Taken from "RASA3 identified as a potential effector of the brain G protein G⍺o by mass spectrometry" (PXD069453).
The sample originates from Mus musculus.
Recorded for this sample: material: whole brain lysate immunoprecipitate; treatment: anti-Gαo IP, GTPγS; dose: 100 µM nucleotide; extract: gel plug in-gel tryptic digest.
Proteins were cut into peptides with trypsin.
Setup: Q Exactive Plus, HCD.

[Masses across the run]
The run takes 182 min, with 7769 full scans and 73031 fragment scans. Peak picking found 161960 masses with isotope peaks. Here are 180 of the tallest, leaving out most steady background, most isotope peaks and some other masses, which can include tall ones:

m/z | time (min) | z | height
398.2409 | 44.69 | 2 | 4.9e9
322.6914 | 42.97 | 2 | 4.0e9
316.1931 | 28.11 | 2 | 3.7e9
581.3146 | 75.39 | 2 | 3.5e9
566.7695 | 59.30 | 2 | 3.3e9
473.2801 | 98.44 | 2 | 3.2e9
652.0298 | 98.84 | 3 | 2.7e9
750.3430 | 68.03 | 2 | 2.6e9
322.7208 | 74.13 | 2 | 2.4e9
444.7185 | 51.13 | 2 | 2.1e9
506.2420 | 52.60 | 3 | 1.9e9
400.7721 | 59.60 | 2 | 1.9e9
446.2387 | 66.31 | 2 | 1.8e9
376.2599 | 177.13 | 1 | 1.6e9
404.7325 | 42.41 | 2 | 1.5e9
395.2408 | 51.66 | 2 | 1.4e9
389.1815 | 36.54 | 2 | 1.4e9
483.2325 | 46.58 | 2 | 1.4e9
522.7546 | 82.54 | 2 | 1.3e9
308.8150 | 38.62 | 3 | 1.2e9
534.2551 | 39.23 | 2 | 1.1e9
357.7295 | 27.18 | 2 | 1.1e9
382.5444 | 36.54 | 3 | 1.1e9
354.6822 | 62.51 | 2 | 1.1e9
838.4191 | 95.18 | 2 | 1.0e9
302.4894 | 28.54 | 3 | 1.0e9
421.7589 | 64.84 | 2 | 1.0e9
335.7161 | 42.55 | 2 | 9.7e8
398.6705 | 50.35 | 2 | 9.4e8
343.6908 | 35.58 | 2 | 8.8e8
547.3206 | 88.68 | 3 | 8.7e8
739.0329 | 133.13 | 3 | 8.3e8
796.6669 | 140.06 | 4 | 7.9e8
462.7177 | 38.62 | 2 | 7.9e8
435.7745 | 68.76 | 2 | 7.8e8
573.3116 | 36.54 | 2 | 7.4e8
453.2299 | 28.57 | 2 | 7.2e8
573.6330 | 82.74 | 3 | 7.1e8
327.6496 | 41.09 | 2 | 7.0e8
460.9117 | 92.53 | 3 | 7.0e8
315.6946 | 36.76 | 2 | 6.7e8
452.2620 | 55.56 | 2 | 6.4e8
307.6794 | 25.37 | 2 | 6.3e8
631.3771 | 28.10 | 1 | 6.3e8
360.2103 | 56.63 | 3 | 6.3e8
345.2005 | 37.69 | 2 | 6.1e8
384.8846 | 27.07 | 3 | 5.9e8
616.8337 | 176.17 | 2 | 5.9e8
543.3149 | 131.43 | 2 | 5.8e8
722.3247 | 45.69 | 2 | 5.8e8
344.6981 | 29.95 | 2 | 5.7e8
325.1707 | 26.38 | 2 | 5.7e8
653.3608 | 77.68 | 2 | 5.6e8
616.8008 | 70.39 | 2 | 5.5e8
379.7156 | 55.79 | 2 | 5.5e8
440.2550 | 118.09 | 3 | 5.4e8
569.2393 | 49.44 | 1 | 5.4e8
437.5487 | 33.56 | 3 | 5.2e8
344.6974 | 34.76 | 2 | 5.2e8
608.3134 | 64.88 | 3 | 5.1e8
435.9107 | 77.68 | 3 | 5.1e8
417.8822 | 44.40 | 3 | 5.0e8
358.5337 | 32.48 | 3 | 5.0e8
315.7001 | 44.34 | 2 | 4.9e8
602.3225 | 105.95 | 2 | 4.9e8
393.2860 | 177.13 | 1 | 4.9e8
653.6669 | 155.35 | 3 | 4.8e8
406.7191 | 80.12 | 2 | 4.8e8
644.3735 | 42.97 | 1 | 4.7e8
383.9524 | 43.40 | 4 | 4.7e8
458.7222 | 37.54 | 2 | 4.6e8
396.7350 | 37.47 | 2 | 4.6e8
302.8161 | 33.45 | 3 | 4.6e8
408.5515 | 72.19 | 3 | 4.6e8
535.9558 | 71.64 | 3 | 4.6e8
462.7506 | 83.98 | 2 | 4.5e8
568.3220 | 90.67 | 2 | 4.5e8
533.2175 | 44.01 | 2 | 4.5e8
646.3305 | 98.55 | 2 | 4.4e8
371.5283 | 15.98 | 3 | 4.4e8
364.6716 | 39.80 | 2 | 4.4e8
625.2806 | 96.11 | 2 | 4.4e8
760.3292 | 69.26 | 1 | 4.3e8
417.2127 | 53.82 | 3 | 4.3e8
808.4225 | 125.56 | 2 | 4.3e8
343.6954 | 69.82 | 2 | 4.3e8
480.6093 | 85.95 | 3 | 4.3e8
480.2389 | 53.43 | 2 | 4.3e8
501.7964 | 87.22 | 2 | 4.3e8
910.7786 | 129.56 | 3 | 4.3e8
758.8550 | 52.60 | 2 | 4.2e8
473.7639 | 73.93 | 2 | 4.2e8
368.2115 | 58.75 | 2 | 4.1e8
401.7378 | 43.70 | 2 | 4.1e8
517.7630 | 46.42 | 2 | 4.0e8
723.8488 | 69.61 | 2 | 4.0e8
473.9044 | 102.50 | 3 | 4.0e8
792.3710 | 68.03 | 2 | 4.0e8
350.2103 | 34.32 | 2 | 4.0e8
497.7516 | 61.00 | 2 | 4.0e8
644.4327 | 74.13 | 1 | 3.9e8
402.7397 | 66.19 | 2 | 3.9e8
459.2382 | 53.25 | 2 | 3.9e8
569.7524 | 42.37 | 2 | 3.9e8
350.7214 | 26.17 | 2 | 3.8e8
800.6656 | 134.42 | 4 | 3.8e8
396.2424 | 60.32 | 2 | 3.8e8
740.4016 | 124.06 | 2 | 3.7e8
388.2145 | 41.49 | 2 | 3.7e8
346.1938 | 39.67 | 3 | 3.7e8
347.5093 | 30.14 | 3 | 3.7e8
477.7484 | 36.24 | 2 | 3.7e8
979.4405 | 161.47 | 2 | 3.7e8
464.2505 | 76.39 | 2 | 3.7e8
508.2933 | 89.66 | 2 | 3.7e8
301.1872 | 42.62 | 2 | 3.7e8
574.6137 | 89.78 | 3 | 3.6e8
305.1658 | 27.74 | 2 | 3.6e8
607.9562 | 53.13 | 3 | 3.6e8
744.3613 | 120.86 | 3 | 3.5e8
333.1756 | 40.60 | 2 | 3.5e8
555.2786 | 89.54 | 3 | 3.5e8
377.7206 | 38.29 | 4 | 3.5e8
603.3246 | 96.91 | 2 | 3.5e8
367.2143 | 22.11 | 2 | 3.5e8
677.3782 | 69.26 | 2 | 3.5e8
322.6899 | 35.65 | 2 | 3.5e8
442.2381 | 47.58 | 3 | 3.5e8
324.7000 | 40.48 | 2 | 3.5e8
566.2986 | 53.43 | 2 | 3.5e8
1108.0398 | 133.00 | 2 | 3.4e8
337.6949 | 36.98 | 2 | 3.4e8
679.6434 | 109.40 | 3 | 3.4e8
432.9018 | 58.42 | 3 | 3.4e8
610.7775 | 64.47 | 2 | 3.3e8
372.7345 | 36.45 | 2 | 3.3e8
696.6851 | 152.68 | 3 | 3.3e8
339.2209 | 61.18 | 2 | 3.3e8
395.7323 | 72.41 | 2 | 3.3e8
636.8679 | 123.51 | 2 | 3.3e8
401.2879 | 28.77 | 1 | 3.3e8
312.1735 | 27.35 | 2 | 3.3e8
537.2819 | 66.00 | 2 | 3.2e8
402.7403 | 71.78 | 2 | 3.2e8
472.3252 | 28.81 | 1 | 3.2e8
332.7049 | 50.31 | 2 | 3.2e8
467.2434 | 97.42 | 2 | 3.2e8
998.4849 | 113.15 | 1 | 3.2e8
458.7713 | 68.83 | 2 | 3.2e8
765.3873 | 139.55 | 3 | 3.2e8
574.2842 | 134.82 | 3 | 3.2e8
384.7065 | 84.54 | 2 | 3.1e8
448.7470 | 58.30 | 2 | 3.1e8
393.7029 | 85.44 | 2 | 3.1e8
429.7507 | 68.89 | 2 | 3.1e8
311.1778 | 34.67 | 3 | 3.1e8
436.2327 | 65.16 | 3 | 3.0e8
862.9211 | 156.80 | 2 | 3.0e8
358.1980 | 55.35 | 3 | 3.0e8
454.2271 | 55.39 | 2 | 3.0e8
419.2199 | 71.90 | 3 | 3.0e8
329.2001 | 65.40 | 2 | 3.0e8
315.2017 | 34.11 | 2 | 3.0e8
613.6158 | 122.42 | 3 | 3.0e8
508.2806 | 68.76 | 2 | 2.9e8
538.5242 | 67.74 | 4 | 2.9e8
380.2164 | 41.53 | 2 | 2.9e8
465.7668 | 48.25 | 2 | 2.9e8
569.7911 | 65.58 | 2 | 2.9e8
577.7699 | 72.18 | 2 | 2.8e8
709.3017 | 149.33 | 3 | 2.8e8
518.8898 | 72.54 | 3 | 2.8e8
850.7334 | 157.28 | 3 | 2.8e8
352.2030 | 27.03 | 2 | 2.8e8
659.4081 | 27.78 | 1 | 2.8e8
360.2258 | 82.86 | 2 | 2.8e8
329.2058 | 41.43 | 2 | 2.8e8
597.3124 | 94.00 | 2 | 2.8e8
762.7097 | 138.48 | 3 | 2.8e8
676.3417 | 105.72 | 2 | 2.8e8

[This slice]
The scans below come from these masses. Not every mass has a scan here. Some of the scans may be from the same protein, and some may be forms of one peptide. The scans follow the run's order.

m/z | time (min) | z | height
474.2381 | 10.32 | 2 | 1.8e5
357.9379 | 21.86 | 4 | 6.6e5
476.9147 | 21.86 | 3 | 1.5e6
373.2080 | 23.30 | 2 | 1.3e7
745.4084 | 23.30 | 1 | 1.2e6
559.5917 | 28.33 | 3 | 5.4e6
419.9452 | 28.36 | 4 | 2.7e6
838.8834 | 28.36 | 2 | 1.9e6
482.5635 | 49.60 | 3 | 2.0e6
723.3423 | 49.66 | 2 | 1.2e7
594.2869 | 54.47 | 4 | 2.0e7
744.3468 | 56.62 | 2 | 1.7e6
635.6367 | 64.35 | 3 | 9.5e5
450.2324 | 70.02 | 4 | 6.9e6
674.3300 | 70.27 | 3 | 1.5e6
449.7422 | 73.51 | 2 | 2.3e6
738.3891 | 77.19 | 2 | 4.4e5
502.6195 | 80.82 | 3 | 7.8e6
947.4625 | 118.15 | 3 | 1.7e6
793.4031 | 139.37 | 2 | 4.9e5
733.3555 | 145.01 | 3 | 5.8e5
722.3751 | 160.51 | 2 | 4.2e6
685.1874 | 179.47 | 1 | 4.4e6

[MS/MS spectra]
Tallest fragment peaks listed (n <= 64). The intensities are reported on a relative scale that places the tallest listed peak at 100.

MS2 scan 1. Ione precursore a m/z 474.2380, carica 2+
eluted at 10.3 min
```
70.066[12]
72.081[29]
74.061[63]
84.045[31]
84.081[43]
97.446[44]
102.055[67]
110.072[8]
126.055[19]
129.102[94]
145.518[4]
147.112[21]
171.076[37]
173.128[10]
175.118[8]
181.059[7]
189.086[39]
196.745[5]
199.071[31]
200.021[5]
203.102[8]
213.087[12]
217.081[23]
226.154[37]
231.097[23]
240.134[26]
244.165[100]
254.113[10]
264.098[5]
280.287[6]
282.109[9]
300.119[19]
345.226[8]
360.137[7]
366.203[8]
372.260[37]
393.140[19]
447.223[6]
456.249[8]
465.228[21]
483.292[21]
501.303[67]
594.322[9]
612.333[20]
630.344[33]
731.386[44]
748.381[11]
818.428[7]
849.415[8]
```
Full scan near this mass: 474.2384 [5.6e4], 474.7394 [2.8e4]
Top hit: ESTEEKPK (confident)
Protein: Brain acid soluble protein 1 (Basp1, Q91XV3)
Fragment annotation:
* 70.066 = Imm-P
* 74.061 = Imm-T
* 84.045 = Imm-E-H2O
* 84.081 = Imm-K-NH3
* 102.055 = a1
* 129.102 = y1-H2O
* 147.112 = y1
* 189.086 = a2
* 199.071 = b2-H2O
* 203.102 = int(TE-CO)
* 213.087 = int(TE-H2O)
* 217.081 = b2
* 226.154 = y2-H2O
* 231.097 = int(TE)
* 244.165 = y2
* 300.119 = b3-H2O
* 360.137 = int(TEE)
* 366.203 = y6(2+)
* 372.260 = y3
* 465.228 = parent-H2O(2+)
* 483.292 = y4-H2O
* 501.303 = y4
* 612.333 = y5-H2O
* 630.344 = y5
* 731.386 = y6
* 818.428 = y7

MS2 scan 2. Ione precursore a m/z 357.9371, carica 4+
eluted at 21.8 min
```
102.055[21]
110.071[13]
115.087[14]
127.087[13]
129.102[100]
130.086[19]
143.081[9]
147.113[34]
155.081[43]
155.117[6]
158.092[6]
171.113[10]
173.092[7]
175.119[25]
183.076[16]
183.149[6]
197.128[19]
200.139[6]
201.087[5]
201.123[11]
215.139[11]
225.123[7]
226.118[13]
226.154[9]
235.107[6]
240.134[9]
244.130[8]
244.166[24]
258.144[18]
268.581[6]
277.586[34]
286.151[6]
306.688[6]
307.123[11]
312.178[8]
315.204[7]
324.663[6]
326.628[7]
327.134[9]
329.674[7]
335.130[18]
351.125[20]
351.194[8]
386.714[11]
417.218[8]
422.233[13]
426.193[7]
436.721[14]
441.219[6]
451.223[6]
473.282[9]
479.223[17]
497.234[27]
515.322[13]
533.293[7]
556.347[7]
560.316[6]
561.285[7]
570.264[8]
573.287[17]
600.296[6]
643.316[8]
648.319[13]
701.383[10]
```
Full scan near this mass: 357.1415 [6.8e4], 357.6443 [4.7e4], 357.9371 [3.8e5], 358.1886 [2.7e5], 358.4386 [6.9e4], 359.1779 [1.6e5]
Top hit: EADKAAAAKEEAPK (confident)
Protein: Brain acid soluble protein 1 (Basp1, Q91XV3)
Fragment annotation:
* 102.055 = a1
* 129.102 = y1-H2O
* 130.086 = y1-NH3
* 147.113 = y1
* 173.092 = a2
* 183.076 = b2-H2O
* 201.087 = b2
* 226.154 = y2-H2O
* 244.166 = y2
* 258.144 = y7(3+)
* 315.204 = y3
* 351.194 = y6(2+)
* 386.714 = y7(2+)
* 422.233 = y8(2+)
* 426.193 = b4-H2O
* 497.234 = b5-H2O
* 573.287 = y5
* 701.383 = y6

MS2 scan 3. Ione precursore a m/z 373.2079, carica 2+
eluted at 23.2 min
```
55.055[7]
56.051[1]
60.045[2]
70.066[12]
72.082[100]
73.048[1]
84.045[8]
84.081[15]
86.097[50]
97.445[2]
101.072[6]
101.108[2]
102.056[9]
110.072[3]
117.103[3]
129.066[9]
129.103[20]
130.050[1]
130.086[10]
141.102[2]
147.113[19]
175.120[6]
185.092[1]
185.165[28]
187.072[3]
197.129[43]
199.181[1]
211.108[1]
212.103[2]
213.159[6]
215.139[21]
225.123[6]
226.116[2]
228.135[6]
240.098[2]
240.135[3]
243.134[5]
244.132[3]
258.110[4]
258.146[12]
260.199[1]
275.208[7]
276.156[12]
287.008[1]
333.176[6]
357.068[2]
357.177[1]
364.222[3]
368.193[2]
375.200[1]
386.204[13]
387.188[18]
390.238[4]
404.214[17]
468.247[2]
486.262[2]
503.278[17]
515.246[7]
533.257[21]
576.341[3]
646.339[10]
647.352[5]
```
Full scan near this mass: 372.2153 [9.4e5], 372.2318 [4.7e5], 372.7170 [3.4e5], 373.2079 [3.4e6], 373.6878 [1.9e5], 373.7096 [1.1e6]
Top hit: VLEAGEK (confident)
Protein: Actin-binding LIM protein 2 (Ablim2, Q8BL65)
Fragment annotation:
* 72.082 = Imm-V
* 84.045 = Imm-E-H2O
* 84.081 = Imm-K-NH3
* 86.097 = Imm-L/I
* 101.072 = int(AG-CO)
* 101.108 = Imm-K
* 102.056 = Imm-E
* 129.066 = int(AG)
* 129.103 = y1-H2O
* 130.086 = y1-NH3
* 147.113 = y1
* 185.165 = a2
* 187.072 = int(GE)
* 213.159 = b2
* 215.139 = int(LE-CO)
* 225.123 = int(LE-H2O)
* 240.098 = int(EAG-H2O)
* 243.134 = int(LE)
* 258.110 = int(EAG)
* 258.146 = y2-H2O
* 276.156 = y2
* 333.176 = y3
* 386.204 = y4-H2O
* 387.188 = y4-NH3
* 404.214 = y4
* 515.246 = y5-H2O
* 533.257 = y5
* 646.339 = y6

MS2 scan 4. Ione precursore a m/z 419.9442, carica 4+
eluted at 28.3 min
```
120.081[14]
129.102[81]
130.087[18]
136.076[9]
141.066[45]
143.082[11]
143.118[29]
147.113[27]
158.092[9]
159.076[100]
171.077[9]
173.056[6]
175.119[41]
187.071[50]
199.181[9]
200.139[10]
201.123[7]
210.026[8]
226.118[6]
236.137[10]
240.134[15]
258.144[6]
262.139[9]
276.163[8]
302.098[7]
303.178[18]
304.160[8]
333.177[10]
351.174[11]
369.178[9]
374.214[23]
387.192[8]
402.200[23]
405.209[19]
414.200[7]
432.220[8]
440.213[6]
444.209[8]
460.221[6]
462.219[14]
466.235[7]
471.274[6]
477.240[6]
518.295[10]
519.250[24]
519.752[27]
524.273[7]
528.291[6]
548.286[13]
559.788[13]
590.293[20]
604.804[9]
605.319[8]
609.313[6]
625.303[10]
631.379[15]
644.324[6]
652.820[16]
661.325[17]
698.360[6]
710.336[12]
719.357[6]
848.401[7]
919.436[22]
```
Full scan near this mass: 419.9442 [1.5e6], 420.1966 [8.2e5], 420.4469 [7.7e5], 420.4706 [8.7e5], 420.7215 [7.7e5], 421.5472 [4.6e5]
Top hit: DAADGEAKAEEKEADK (confident)
Protein: Brain acid soluble protein 1 (Basp1, Q91XV3)
Fragment annotation:
* 129.102 = y1-H2O
* 130.087 = y1-NH3
* 147.113 = y1
* 159.076 = a2
* 187.071 = b2
* 262.139 = y2
* 302.098 = int(DGE)
* 333.177 = y3
* 351.174 = y6-H2O(2+)
* 444.209 = y4-H2O
* 460.221 = y8(2+)
* 462.219 = y4
* 524.273 = y9(2+)
* 559.788 = y10(2+)
* 652.820 = y12(2+)
* 710.336 = y13(2+)
* 719.357 = y6
* 848.401 = y7
* 919.436 = y8

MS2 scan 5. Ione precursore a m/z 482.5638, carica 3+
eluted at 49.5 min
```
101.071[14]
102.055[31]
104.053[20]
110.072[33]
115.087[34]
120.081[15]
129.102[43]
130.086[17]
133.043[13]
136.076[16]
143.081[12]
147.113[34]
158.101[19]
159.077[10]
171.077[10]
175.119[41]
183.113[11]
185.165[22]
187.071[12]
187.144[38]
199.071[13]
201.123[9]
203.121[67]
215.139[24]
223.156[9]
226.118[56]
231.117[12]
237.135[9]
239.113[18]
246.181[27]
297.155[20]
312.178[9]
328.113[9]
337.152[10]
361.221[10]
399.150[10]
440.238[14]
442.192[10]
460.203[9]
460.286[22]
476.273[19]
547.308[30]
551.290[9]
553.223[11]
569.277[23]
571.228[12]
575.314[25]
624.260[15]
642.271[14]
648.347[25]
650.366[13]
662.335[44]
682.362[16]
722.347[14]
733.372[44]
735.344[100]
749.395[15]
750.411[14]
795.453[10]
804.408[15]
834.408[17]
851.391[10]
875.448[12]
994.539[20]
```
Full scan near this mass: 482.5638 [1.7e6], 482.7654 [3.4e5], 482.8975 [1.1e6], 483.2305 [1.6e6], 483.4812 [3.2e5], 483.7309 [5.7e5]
Top hit: ESEPQAAADATEVK (confident)
Protein: Brain acid soluble protein 1 (Basp1, Q91XV3)
Fragment annotation:
* 101.071 = Imm-Q
* 102.055 = a1
* 129.102 = y1-H2O
* 130.086 = y1-NH3
* 147.113 = y1
* 199.071 = b2-H2O
* 246.181 = y2
* 297.155 = int(PQA)
* 328.113 = b3-H2O
* 442.192 = int(SEPQ)
* 476.273 = y4
* 547.308 = y5
* 553.223 = b5-H2O
* 624.260 = b6-H2O
* 642.271 = b6
* 662.335 = y6
* 733.372 = y7
* 804.408 = y8
* 875.448 = y9
Likely also present: MVC(+57.02)DVVSR/2 at m/z 483.23, with y1 175.119, b2 231.117, y3 361.221, y4 460.286, y5 575.314, y6 735.344, y7 834.408

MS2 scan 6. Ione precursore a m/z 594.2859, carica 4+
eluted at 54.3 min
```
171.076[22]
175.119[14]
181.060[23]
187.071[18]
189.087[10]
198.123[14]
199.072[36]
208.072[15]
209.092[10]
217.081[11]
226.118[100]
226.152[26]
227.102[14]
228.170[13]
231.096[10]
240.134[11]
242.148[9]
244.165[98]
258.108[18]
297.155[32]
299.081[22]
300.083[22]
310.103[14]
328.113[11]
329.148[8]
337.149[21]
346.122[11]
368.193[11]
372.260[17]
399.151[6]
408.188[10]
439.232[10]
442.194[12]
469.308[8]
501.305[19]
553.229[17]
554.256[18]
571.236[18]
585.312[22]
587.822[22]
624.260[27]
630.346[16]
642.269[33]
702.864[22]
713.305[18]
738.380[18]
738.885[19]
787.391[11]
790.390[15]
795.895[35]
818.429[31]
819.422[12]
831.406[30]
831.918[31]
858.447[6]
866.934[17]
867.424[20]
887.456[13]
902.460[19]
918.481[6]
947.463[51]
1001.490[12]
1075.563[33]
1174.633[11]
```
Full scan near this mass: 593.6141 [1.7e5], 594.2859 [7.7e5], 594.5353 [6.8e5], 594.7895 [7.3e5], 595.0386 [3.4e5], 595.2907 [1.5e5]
Relative to scan 5, this peptide measures about 928.44 Da heavier. Recurring here: scan 5's b6. Shifted by that mass: that scan's y1 to 1075.563 (y9 here), y2 to 1174.633 (y10 here).
Top hit: ESEPQAAADATEVKESTEEKPK (confident)
Protein: Brain acid soluble protein 1 (Basp1, Q91XV3)
Fragment annotation:
* 187.071 = int(AD)
* 189.087 = a2
* 198.123 = int(PQ-CO)
* 199.072 = b2-H2O
* 209.092 = int(EP-H2O)
* 217.081 = b2
* 226.118 = int(PQ)
* 227.102 = int(EP)
* 228.170 = int(VK)
* 231.096 = int(TE)
* 242.148 = y4-H2O(2+)
* 244.165 = y2
* 258.108 = int(AAD)
* 297.155 = int(PQA)
* 328.113 = b3-H2O
* 346.122 = b3
* 368.193 = int(PQAA)
* 372.260 = y3
* 439.232 = int(PQAAA)
* 442.194 = int(SEPQ)
* 501.305 = y4
* 553.229 = b5-H2O
* 554.256 = int(PQAAAD)
* 571.236 = b5
* 587.822 = y10(2+)
* 624.260 = b6-H2O
* 630.346 = y5
* 642.269 = b6
* 702.864 = y12(2+)
* 713.305 = b7
* 738.380 = y13(2+)
* 738.885 = y13(2+) isotope
* 787.391 = y14-NH3(2+)
* 795.895 = y14(2+)
* 818.429 = y7
* 831.406 = y15(2+)
* 866.934 = y16(2+)
* 902.460 = y17(2+)
* 947.463 = y8
* 1075.563 = y9
* 1174.633 = y10

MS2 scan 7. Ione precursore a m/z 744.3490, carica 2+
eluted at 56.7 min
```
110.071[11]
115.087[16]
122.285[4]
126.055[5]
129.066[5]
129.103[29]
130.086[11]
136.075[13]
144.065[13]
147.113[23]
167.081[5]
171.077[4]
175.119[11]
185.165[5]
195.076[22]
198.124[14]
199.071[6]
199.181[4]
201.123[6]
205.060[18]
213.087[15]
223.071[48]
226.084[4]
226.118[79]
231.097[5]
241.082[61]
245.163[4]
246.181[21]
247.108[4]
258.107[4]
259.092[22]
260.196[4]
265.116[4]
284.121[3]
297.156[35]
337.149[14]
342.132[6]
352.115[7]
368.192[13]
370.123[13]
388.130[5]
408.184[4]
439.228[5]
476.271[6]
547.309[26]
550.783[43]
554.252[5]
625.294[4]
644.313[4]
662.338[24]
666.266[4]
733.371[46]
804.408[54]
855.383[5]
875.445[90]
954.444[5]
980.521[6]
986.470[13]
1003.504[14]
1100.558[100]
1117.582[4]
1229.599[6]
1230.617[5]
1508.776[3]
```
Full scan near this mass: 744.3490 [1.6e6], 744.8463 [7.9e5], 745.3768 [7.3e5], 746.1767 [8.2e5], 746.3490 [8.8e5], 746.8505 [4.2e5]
Relative to scan 5, the neutral mass is about 42.01 Da heavier. Recurring here: that scan's y1, y2, y4, y5, y6, y7, y8 and y9.
Top hit: (+42.01)-ESEPQAAADATEVK (likely)
Protein: Brain acid soluble protein 1 (Basp1, Q91XV3), if the peptide is right
Fragment annotation:
* 129.103 = y1-H2O
* 130.086 = y1-NH3
* 144.065 = a1
* 147.113 = y1
* 198.124 = int(PQ-CO)
* 226.118 = int(PQ)
* 231.097 = a2
* 241.082 = b2-H2O
* 246.181 = y2
* 258.107 = int(AAD)
* 259.092 = b2
* 297.156 = int(PQA)
* 368.192 = int(PQAA)
* 370.123 = b3-H2O
* 388.130 = b3
* 439.228 = int(PQAAA)
* 476.271 = y4
* 547.309 = y5
* 550.783 = y11(2+)
* 554.252 = int(PQAAAD)
* 662.338 = y6
* 666.266 = b6-H2O
* 733.371 = y7
* 804.408 = y8
* 875.445 = y9
* 986.470 = y10-NH3
* 1003.504 = y10
* 1100.558 = y11
* 1229.599 = y12

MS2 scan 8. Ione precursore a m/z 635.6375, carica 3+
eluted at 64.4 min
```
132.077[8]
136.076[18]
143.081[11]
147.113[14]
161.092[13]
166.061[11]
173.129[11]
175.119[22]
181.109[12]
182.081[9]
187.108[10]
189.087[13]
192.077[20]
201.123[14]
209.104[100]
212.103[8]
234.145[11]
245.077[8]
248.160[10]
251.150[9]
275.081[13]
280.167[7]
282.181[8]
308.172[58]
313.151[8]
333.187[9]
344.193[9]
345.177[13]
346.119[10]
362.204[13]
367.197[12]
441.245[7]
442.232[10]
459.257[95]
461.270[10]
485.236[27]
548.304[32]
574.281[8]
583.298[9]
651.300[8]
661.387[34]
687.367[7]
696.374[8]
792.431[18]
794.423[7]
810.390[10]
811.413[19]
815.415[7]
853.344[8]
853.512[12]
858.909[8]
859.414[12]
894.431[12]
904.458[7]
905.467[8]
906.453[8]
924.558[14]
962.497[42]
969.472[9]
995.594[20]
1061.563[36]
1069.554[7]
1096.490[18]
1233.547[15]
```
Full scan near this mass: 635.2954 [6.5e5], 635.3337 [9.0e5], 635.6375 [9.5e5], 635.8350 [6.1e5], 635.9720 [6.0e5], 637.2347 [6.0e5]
Top hit: STPSLSVHSDSRPPSSTY (probable)
Protein: Actin-binding LIM protein 2 (Ablim2, Q8BL65)
Fragment annotation:
* 136.076 = Imm-Y
* 161.092 = a2
* 182.081 = y1
* 189.087 = b2
* 651.300 = y6
* 810.390 = y15(2+)
* 858.909 = y16(2+)
* 859.414 = y16(2+) isotope
* 894.431 = y8
* 1096.490 = y10
* 1233.547 = y11

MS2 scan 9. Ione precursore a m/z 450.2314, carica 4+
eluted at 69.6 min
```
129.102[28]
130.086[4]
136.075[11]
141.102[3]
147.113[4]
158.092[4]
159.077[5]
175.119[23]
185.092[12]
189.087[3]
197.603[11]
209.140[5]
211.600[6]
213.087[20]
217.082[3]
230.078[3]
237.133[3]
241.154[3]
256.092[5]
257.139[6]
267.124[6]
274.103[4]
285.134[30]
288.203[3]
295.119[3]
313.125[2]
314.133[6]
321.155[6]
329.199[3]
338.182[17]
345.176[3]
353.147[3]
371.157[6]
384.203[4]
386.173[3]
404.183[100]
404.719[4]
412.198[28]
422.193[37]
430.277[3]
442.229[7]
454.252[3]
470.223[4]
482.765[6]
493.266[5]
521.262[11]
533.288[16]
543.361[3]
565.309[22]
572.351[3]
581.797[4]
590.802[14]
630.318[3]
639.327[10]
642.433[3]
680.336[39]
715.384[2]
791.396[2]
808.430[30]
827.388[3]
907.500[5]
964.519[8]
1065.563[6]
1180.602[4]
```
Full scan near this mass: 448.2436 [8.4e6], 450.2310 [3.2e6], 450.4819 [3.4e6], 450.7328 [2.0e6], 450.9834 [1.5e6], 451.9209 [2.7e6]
Top hit: HFHVPDTGVKDNIYR (confident)
Protein: Actin-binding LIM protein 2 (Ablim2, Q8BL65)
Fragment annotation:
* 136.075 = Imm-Y
* 158.092 = y1-NH3
* 159.077 = int(TG)
* 175.119 = y1
* 185.092 = int(PD-CO)
* 189.087 = int(DT-CO)
* 209.140 = int(HV-CO)
* 211.600 = b3(2+)
* 213.087 = int(PD)
* 217.082 = int(DT)
* 230.078 = int(DN)
* 237.133 = int(HV)
* 256.092 = int(DTG-H2O)
* 257.139 = a2
* 267.124 = b2-H2O
* 274.103 = int(DTG)
* 285.134 = b2
* 314.133 = int(PDT)
* 321.155 = y2-NH3
* 338.182 = y2
* 371.157 = int(PDTG)
* 384.203 = int(FHV)
* 404.183 = b3-H2O
* 404.719 = y6(2+)
* 422.193 = b3
* 454.252 = y7(2+)
* 470.223 = int(PDTGV)
* 482.765 = y8(2+)
* 493.266 = a4
* 521.262 = b4
* 533.288 = y9(2+)
* 565.309 = y4
* 581.797 = y10-H2O(2+)
* 590.802 = y10(2+)
* 630.318 = y11-H2O(2+)
* 639.327 = y11(2+)
* 680.336 = y5
* 808.430 = y6
* 907.500 = y7
* 964.519 = y8
* 1065.563 = y9
* 1180.602 = y10

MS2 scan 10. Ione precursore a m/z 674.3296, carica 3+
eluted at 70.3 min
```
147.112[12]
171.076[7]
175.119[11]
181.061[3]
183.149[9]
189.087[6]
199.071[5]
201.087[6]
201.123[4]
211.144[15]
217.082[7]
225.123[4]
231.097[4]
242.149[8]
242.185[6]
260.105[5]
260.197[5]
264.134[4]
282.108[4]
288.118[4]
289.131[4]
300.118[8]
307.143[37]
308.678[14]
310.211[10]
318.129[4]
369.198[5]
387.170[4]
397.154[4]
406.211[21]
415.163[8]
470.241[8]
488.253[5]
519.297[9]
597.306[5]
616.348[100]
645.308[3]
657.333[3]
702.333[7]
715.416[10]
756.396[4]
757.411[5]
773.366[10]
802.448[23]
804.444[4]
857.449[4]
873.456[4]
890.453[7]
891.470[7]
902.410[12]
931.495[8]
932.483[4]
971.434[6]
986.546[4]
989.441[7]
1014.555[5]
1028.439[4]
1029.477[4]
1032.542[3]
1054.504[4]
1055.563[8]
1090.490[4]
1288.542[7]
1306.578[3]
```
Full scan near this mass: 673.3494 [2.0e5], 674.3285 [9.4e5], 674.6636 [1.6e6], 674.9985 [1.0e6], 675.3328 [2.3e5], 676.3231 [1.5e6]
Top hit: LKEDSEAESTESVPLVC(+57.02)K (confident)
Protein: Metabotropic glycine receptor (Gpr158, Q8C419)
Fragment annotation:
* 147.112 = y1
* 171.076 = int(ST-H2O)
* 183.149 = int(PL-CO)
* 189.087 = int(ST)
* 199.071 = int(SE-H2O)
* 201.087 = int(EA)
* 211.144 = int(PL)
* 217.082 = int(SE)
* 231.097 = int(TE)
* 242.185 = b2
* 260.105 = int(VC(+57.02))
* 288.118 = int(SEA)
* 289.131 = y2-H2O
* 300.118 = int(EST-H2O)
* 307.143 = y2
* 308.678 = y5(2+)
* 310.211 = int(VPL)
* 318.129 = int(EST)
* 406.211 = y3
* 470.241 = int(PLVC(+57.02))
* 519.297 = y4
* 616.348 = y5
* 702.333 = b6
* 715.416 = y6
* 773.366 = b7
* 802.448 = y7
* 902.410 = b8
* 931.495 = y8
* 971.434 = b9-H2O
* 989.441 = b9
* 1032.542 = y9
* 1090.490 = b10
* 1288.542 = b12-H2O

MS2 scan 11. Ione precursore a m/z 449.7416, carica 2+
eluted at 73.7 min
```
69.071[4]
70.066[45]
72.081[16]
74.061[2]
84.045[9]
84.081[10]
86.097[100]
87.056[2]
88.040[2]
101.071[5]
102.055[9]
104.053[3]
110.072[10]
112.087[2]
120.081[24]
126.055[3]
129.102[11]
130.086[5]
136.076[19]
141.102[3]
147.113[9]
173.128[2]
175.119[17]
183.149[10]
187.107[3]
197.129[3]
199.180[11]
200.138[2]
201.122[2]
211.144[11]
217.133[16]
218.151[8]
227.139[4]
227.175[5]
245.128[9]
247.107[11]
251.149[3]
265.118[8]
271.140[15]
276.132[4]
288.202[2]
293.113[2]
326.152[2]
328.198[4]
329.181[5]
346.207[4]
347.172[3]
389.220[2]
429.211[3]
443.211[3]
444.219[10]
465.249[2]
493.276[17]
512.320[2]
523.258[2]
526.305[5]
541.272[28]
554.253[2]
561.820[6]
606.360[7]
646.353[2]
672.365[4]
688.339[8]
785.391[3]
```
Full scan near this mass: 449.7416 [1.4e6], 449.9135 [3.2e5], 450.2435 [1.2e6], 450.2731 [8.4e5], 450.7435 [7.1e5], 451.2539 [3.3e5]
Top hit: LPFPPGDR (confident)
Protein: Actin-binding LIM protein 2 (Ablim2, Q8BL65)
Fragment annotation:
* 70.066 = Imm-P
* 86.097 = Imm-L/I
* 88.040 = Imm-D
* 112.087 = Imm-R-NH3
* 120.081 = Imm-F
* 175.119 = y1
* 183.149 = a2
* 211.144 = b2
* 217.133 = int(PF-CO)
* 245.128 = int(PF)
* 271.140 = y5(2+)
* 444.219 = y4
* 523.258 = y5-H2O
* 541.272 = y5
* 688.339 = y6
* 785.391 = y7

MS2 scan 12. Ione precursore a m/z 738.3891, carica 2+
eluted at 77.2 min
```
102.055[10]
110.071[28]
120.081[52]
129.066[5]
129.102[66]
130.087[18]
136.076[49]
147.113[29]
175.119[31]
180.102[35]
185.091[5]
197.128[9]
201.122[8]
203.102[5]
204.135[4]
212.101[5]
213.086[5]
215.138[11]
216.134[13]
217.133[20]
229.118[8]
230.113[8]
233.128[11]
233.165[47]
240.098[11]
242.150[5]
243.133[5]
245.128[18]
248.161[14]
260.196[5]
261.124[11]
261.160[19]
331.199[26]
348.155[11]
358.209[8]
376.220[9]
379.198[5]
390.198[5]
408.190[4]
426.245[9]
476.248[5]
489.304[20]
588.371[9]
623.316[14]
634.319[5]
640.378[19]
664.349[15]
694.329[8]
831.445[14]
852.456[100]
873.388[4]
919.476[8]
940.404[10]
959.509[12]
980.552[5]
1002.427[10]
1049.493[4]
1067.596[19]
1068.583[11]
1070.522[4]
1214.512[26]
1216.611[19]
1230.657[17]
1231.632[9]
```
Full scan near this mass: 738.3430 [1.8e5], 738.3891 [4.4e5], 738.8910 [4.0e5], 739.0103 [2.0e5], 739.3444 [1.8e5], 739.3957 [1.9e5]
Top hit: FPYSKPDTLPGPR isolated at M+1 (confident)
Protein: Actin-binding LIM protein 2 (Ablim2, Q8BL65)
Fragment annotation:
* 120.081 = Imm-F
* 136.076 = Imm-Y
* 175.119 = y1
* 217.133 = a2
* 245.128 = b2
* 348.155 = int(PYS)
* 379.198 = int(YSK)
* 408.190 = b3
* 426.245 = y4
* 476.248 = int(PYSK)
* 623.316 = b5
* 640.378 = y6
* 664.349 = y12(2+)
* 852.456 = y8
* 980.552 = y9
* 1067.596 = y10
* 1230.657 = y11

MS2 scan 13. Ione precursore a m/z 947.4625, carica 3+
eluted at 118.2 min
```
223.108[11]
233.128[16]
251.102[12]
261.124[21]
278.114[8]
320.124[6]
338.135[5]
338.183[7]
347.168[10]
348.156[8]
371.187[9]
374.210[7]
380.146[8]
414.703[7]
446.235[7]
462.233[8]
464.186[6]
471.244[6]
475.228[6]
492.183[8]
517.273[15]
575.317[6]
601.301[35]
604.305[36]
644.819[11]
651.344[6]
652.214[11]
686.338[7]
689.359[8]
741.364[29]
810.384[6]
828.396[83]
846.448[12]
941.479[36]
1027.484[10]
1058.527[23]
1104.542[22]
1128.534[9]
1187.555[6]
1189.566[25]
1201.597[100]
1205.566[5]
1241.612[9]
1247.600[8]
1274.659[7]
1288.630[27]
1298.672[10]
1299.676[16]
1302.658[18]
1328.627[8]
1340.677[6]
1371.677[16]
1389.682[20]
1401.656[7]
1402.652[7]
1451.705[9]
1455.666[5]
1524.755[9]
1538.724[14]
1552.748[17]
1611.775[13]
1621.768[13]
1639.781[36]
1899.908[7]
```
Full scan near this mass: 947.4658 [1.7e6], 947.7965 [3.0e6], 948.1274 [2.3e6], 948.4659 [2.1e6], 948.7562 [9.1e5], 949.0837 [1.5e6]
Top hit: AIYNIDRPDMISYSPYISHSAVGDR (confident)
Protein: Actin-binding LIM protein 2 (Ablim2, Q8BL65)
Fragment annotation:
* 223.108 = int(SY-CO)
* 233.128 = int(PY-CO)
* 251.102 = int(SY)
* 261.124 = int(PY)
* 278.114 = int(YN)
* 320.124 = int(SYS-H2O)
* 338.135 = int(SYS)
* 338.183 = int(ISH)
* 347.168 = y3
* 348.156 = int(YSP)
* 371.187 = y7(2+)
* 374.210 = int(PYI)
* 414.703 = y8(2+)
* 446.235 = y4
* 462.233 = b4
* 471.244 = y9(2+)
* 517.273 = y5
* 575.317 = b5
* 601.301 = y11(2+)
* 604.305 = y6
* 644.819 = y12(2+)
* 686.338 = b12-H2O(2+)
* 741.364 = y7
* 810.384 = y8-H2O
* 828.396 = y8
* 846.448 = b7
* 941.479 = y9
* 1058.527 = b9
* 1104.542 = y10
* 1189.566 = b10
* 1201.597 = y11
* 1247.600 = b22(2+)
* 1274.659 = a11
* 1288.630 = y12
* 1302.658 = b11
* 1328.627 = y23(2+)
* 1371.677 = b12-H2O
* 1389.682 = b12
* 1451.705 = y13
* 1524.755 = a13
* 1538.724 = y14
* 1552.748 = b13
* 1611.775 = a14
* 1621.768 = b14-H2O
* 1639.781 = b14
* 1899.908 = b16

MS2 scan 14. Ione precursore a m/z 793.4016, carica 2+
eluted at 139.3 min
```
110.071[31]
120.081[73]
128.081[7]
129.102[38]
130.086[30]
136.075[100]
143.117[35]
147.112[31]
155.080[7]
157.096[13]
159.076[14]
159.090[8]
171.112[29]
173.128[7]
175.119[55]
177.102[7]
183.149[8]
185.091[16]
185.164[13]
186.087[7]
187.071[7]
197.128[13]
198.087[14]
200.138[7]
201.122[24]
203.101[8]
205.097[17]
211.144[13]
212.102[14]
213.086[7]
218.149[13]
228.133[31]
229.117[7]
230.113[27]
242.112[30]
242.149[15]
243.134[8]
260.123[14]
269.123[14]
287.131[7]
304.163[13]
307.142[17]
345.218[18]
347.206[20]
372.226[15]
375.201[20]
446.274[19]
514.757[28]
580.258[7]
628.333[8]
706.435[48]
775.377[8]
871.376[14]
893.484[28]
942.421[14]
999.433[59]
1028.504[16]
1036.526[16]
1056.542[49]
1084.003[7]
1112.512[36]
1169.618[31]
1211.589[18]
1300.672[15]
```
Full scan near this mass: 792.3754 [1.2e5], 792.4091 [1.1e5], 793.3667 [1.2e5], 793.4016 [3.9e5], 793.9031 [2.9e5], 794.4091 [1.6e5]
Top hit: GLGFVLGAYQC(+57.02)IC(+57.02)K (probable)
Protein: Metabotropic glycine receptor (Gpr158, Q8C419)
Fragment annotation:
* 120.081 = Imm-F
* 129.102 = y1-H2O
* 130.086 = y1-NH3
* 136.075 = Imm-Y
* 143.117 = a2
* 147.112 = y1
* 171.112 = b2
* 200.138 = a3
* 228.133 = b3
* 242.149 = int(LGA)
* 304.163 = int(GFV)
* 307.142 = y2
* 347.206 = a4
* 375.201 = b4
* 580.258 = y4
* 871.376 = y6
* 942.421 = y7
* 999.433 = y8
* 1112.512 = y9
* 1211.589 = y10

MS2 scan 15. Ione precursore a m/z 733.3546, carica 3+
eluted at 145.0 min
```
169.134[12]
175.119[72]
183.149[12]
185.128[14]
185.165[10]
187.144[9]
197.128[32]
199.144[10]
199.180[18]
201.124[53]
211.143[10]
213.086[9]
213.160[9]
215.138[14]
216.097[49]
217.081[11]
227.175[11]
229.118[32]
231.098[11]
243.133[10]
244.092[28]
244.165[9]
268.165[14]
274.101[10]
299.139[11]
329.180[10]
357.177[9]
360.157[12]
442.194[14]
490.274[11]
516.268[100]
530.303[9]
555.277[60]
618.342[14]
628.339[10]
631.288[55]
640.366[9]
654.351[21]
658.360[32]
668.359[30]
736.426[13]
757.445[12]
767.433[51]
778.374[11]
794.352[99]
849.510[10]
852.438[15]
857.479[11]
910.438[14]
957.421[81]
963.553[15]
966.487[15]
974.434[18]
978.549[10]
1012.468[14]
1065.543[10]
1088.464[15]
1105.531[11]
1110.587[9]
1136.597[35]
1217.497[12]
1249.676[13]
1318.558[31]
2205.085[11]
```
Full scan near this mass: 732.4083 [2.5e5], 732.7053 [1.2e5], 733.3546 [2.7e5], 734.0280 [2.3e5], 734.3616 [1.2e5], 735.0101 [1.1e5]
Top hit: IPTDQIVLTEMYYDGFHR (confident)
Protein: ubiquitinyl hydrolase 1 (Usp31, E9Q6Y8)
Fragment annotation:
* 175.119 = y1
* 183.149 = a2
* 185.165 = int(IV-CO)
* 187.144 = int(LT-CO)
* 197.128 = int(LT-H2O)
* 211.143 = b2
* 213.086 = int(TE-H2O)
* 213.160 = int(IV)
* 215.138 = int(LT)
* 216.097 = int(DQ-CO)
* 217.081 = int(TD)
* 231.098 = int(TE)
* 244.092 = int(DQ)
* 357.177 = int(DQI)
* 442.194 = int(PTDQ)
* 516.268 = y4
* 555.277 = b5
* 631.288 = y5
* 640.366 = a6
* 668.359 = b6
* 767.433 = b7
* 794.352 = y6
* 957.421 = y7
* 963.553 = b9-H2O
* 1012.468 = b17(2+)
* 1088.464 = y8
* 1110.587 = b10
* 1217.497 = y9
* 1318.558 = y10

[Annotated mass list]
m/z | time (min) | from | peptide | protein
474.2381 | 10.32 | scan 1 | ESTEEKPK | Basp1
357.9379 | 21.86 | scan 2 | EADKAAAAKEEAPK | Basp1
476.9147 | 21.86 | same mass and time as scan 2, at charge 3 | EADKAAAAKEEAPK | Basp1
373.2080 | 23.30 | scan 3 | VLEAGEK | Ablim2
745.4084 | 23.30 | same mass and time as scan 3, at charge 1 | VLEAGEK | Ablim2
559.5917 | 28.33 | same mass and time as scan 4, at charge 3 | DAADGEAKAEEKEADK | Basp1
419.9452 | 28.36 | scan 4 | DAADGEAKAEEKEADK | Basp1
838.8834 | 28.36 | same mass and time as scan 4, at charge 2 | DAADGEAKAEEKEADK | Basp1
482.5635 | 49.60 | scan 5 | ESEPQAAADATEVK | Basp1
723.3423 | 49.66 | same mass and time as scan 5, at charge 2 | ESEPQAAADATEVK | Basp1
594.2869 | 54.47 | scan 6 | ESEPQAAADATEVKESTEEKPK | Basp1
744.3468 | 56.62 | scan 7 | (+42.01)-ESEPQAAADATEVK (uncertain) | Basp1, if the peptide is right
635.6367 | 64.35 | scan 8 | STPSLSVHSDSRPPSSTY | Ablim2
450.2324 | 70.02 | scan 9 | HFHVPDTGVKDNIYR | Ablim2
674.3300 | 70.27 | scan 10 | LKEDSEAESTESVPLVC(+57.02)K | Gpr158
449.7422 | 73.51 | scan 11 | LPFPPGDR | Ablim2
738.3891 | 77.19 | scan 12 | FPYSKPDTLPGPR isolated at M+1 | Ablim2
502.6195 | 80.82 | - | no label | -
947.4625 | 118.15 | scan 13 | AIYNIDRPDMISYSPYISHSAVGDR | Ablim2
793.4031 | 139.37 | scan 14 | GLGFVLGAYQC(+57.02)IC(+57.02)K | Gpr158
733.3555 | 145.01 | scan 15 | IPTDQIVLTEMYYDGFHR | Usp31
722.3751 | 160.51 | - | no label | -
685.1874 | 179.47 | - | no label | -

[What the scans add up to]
- Scans 1, 2, 4, 5 and 6: 5 peptides of Brain acid soluble protein 1 (Basp1, Q91XV3). These scans cover residues 39-86 of its 226 residues. Scan 7 may belong here too.
- Scans 3, 8, 9, 11, 12 and 13: 6 peptides of Actin-binding LIM protein 2 (Ablim2, Q8BL65). These scans cover residues 114-121, 223-229, 321-345, 397-414, 420-434 and 508-520 of its 612 residues.
- Scans 10 and 14: 2 peptides of Metabotropic glycine receptor (Gpr158, Q8C419). These scans cover residues 342-355 and 861-878 of its 1200 residues.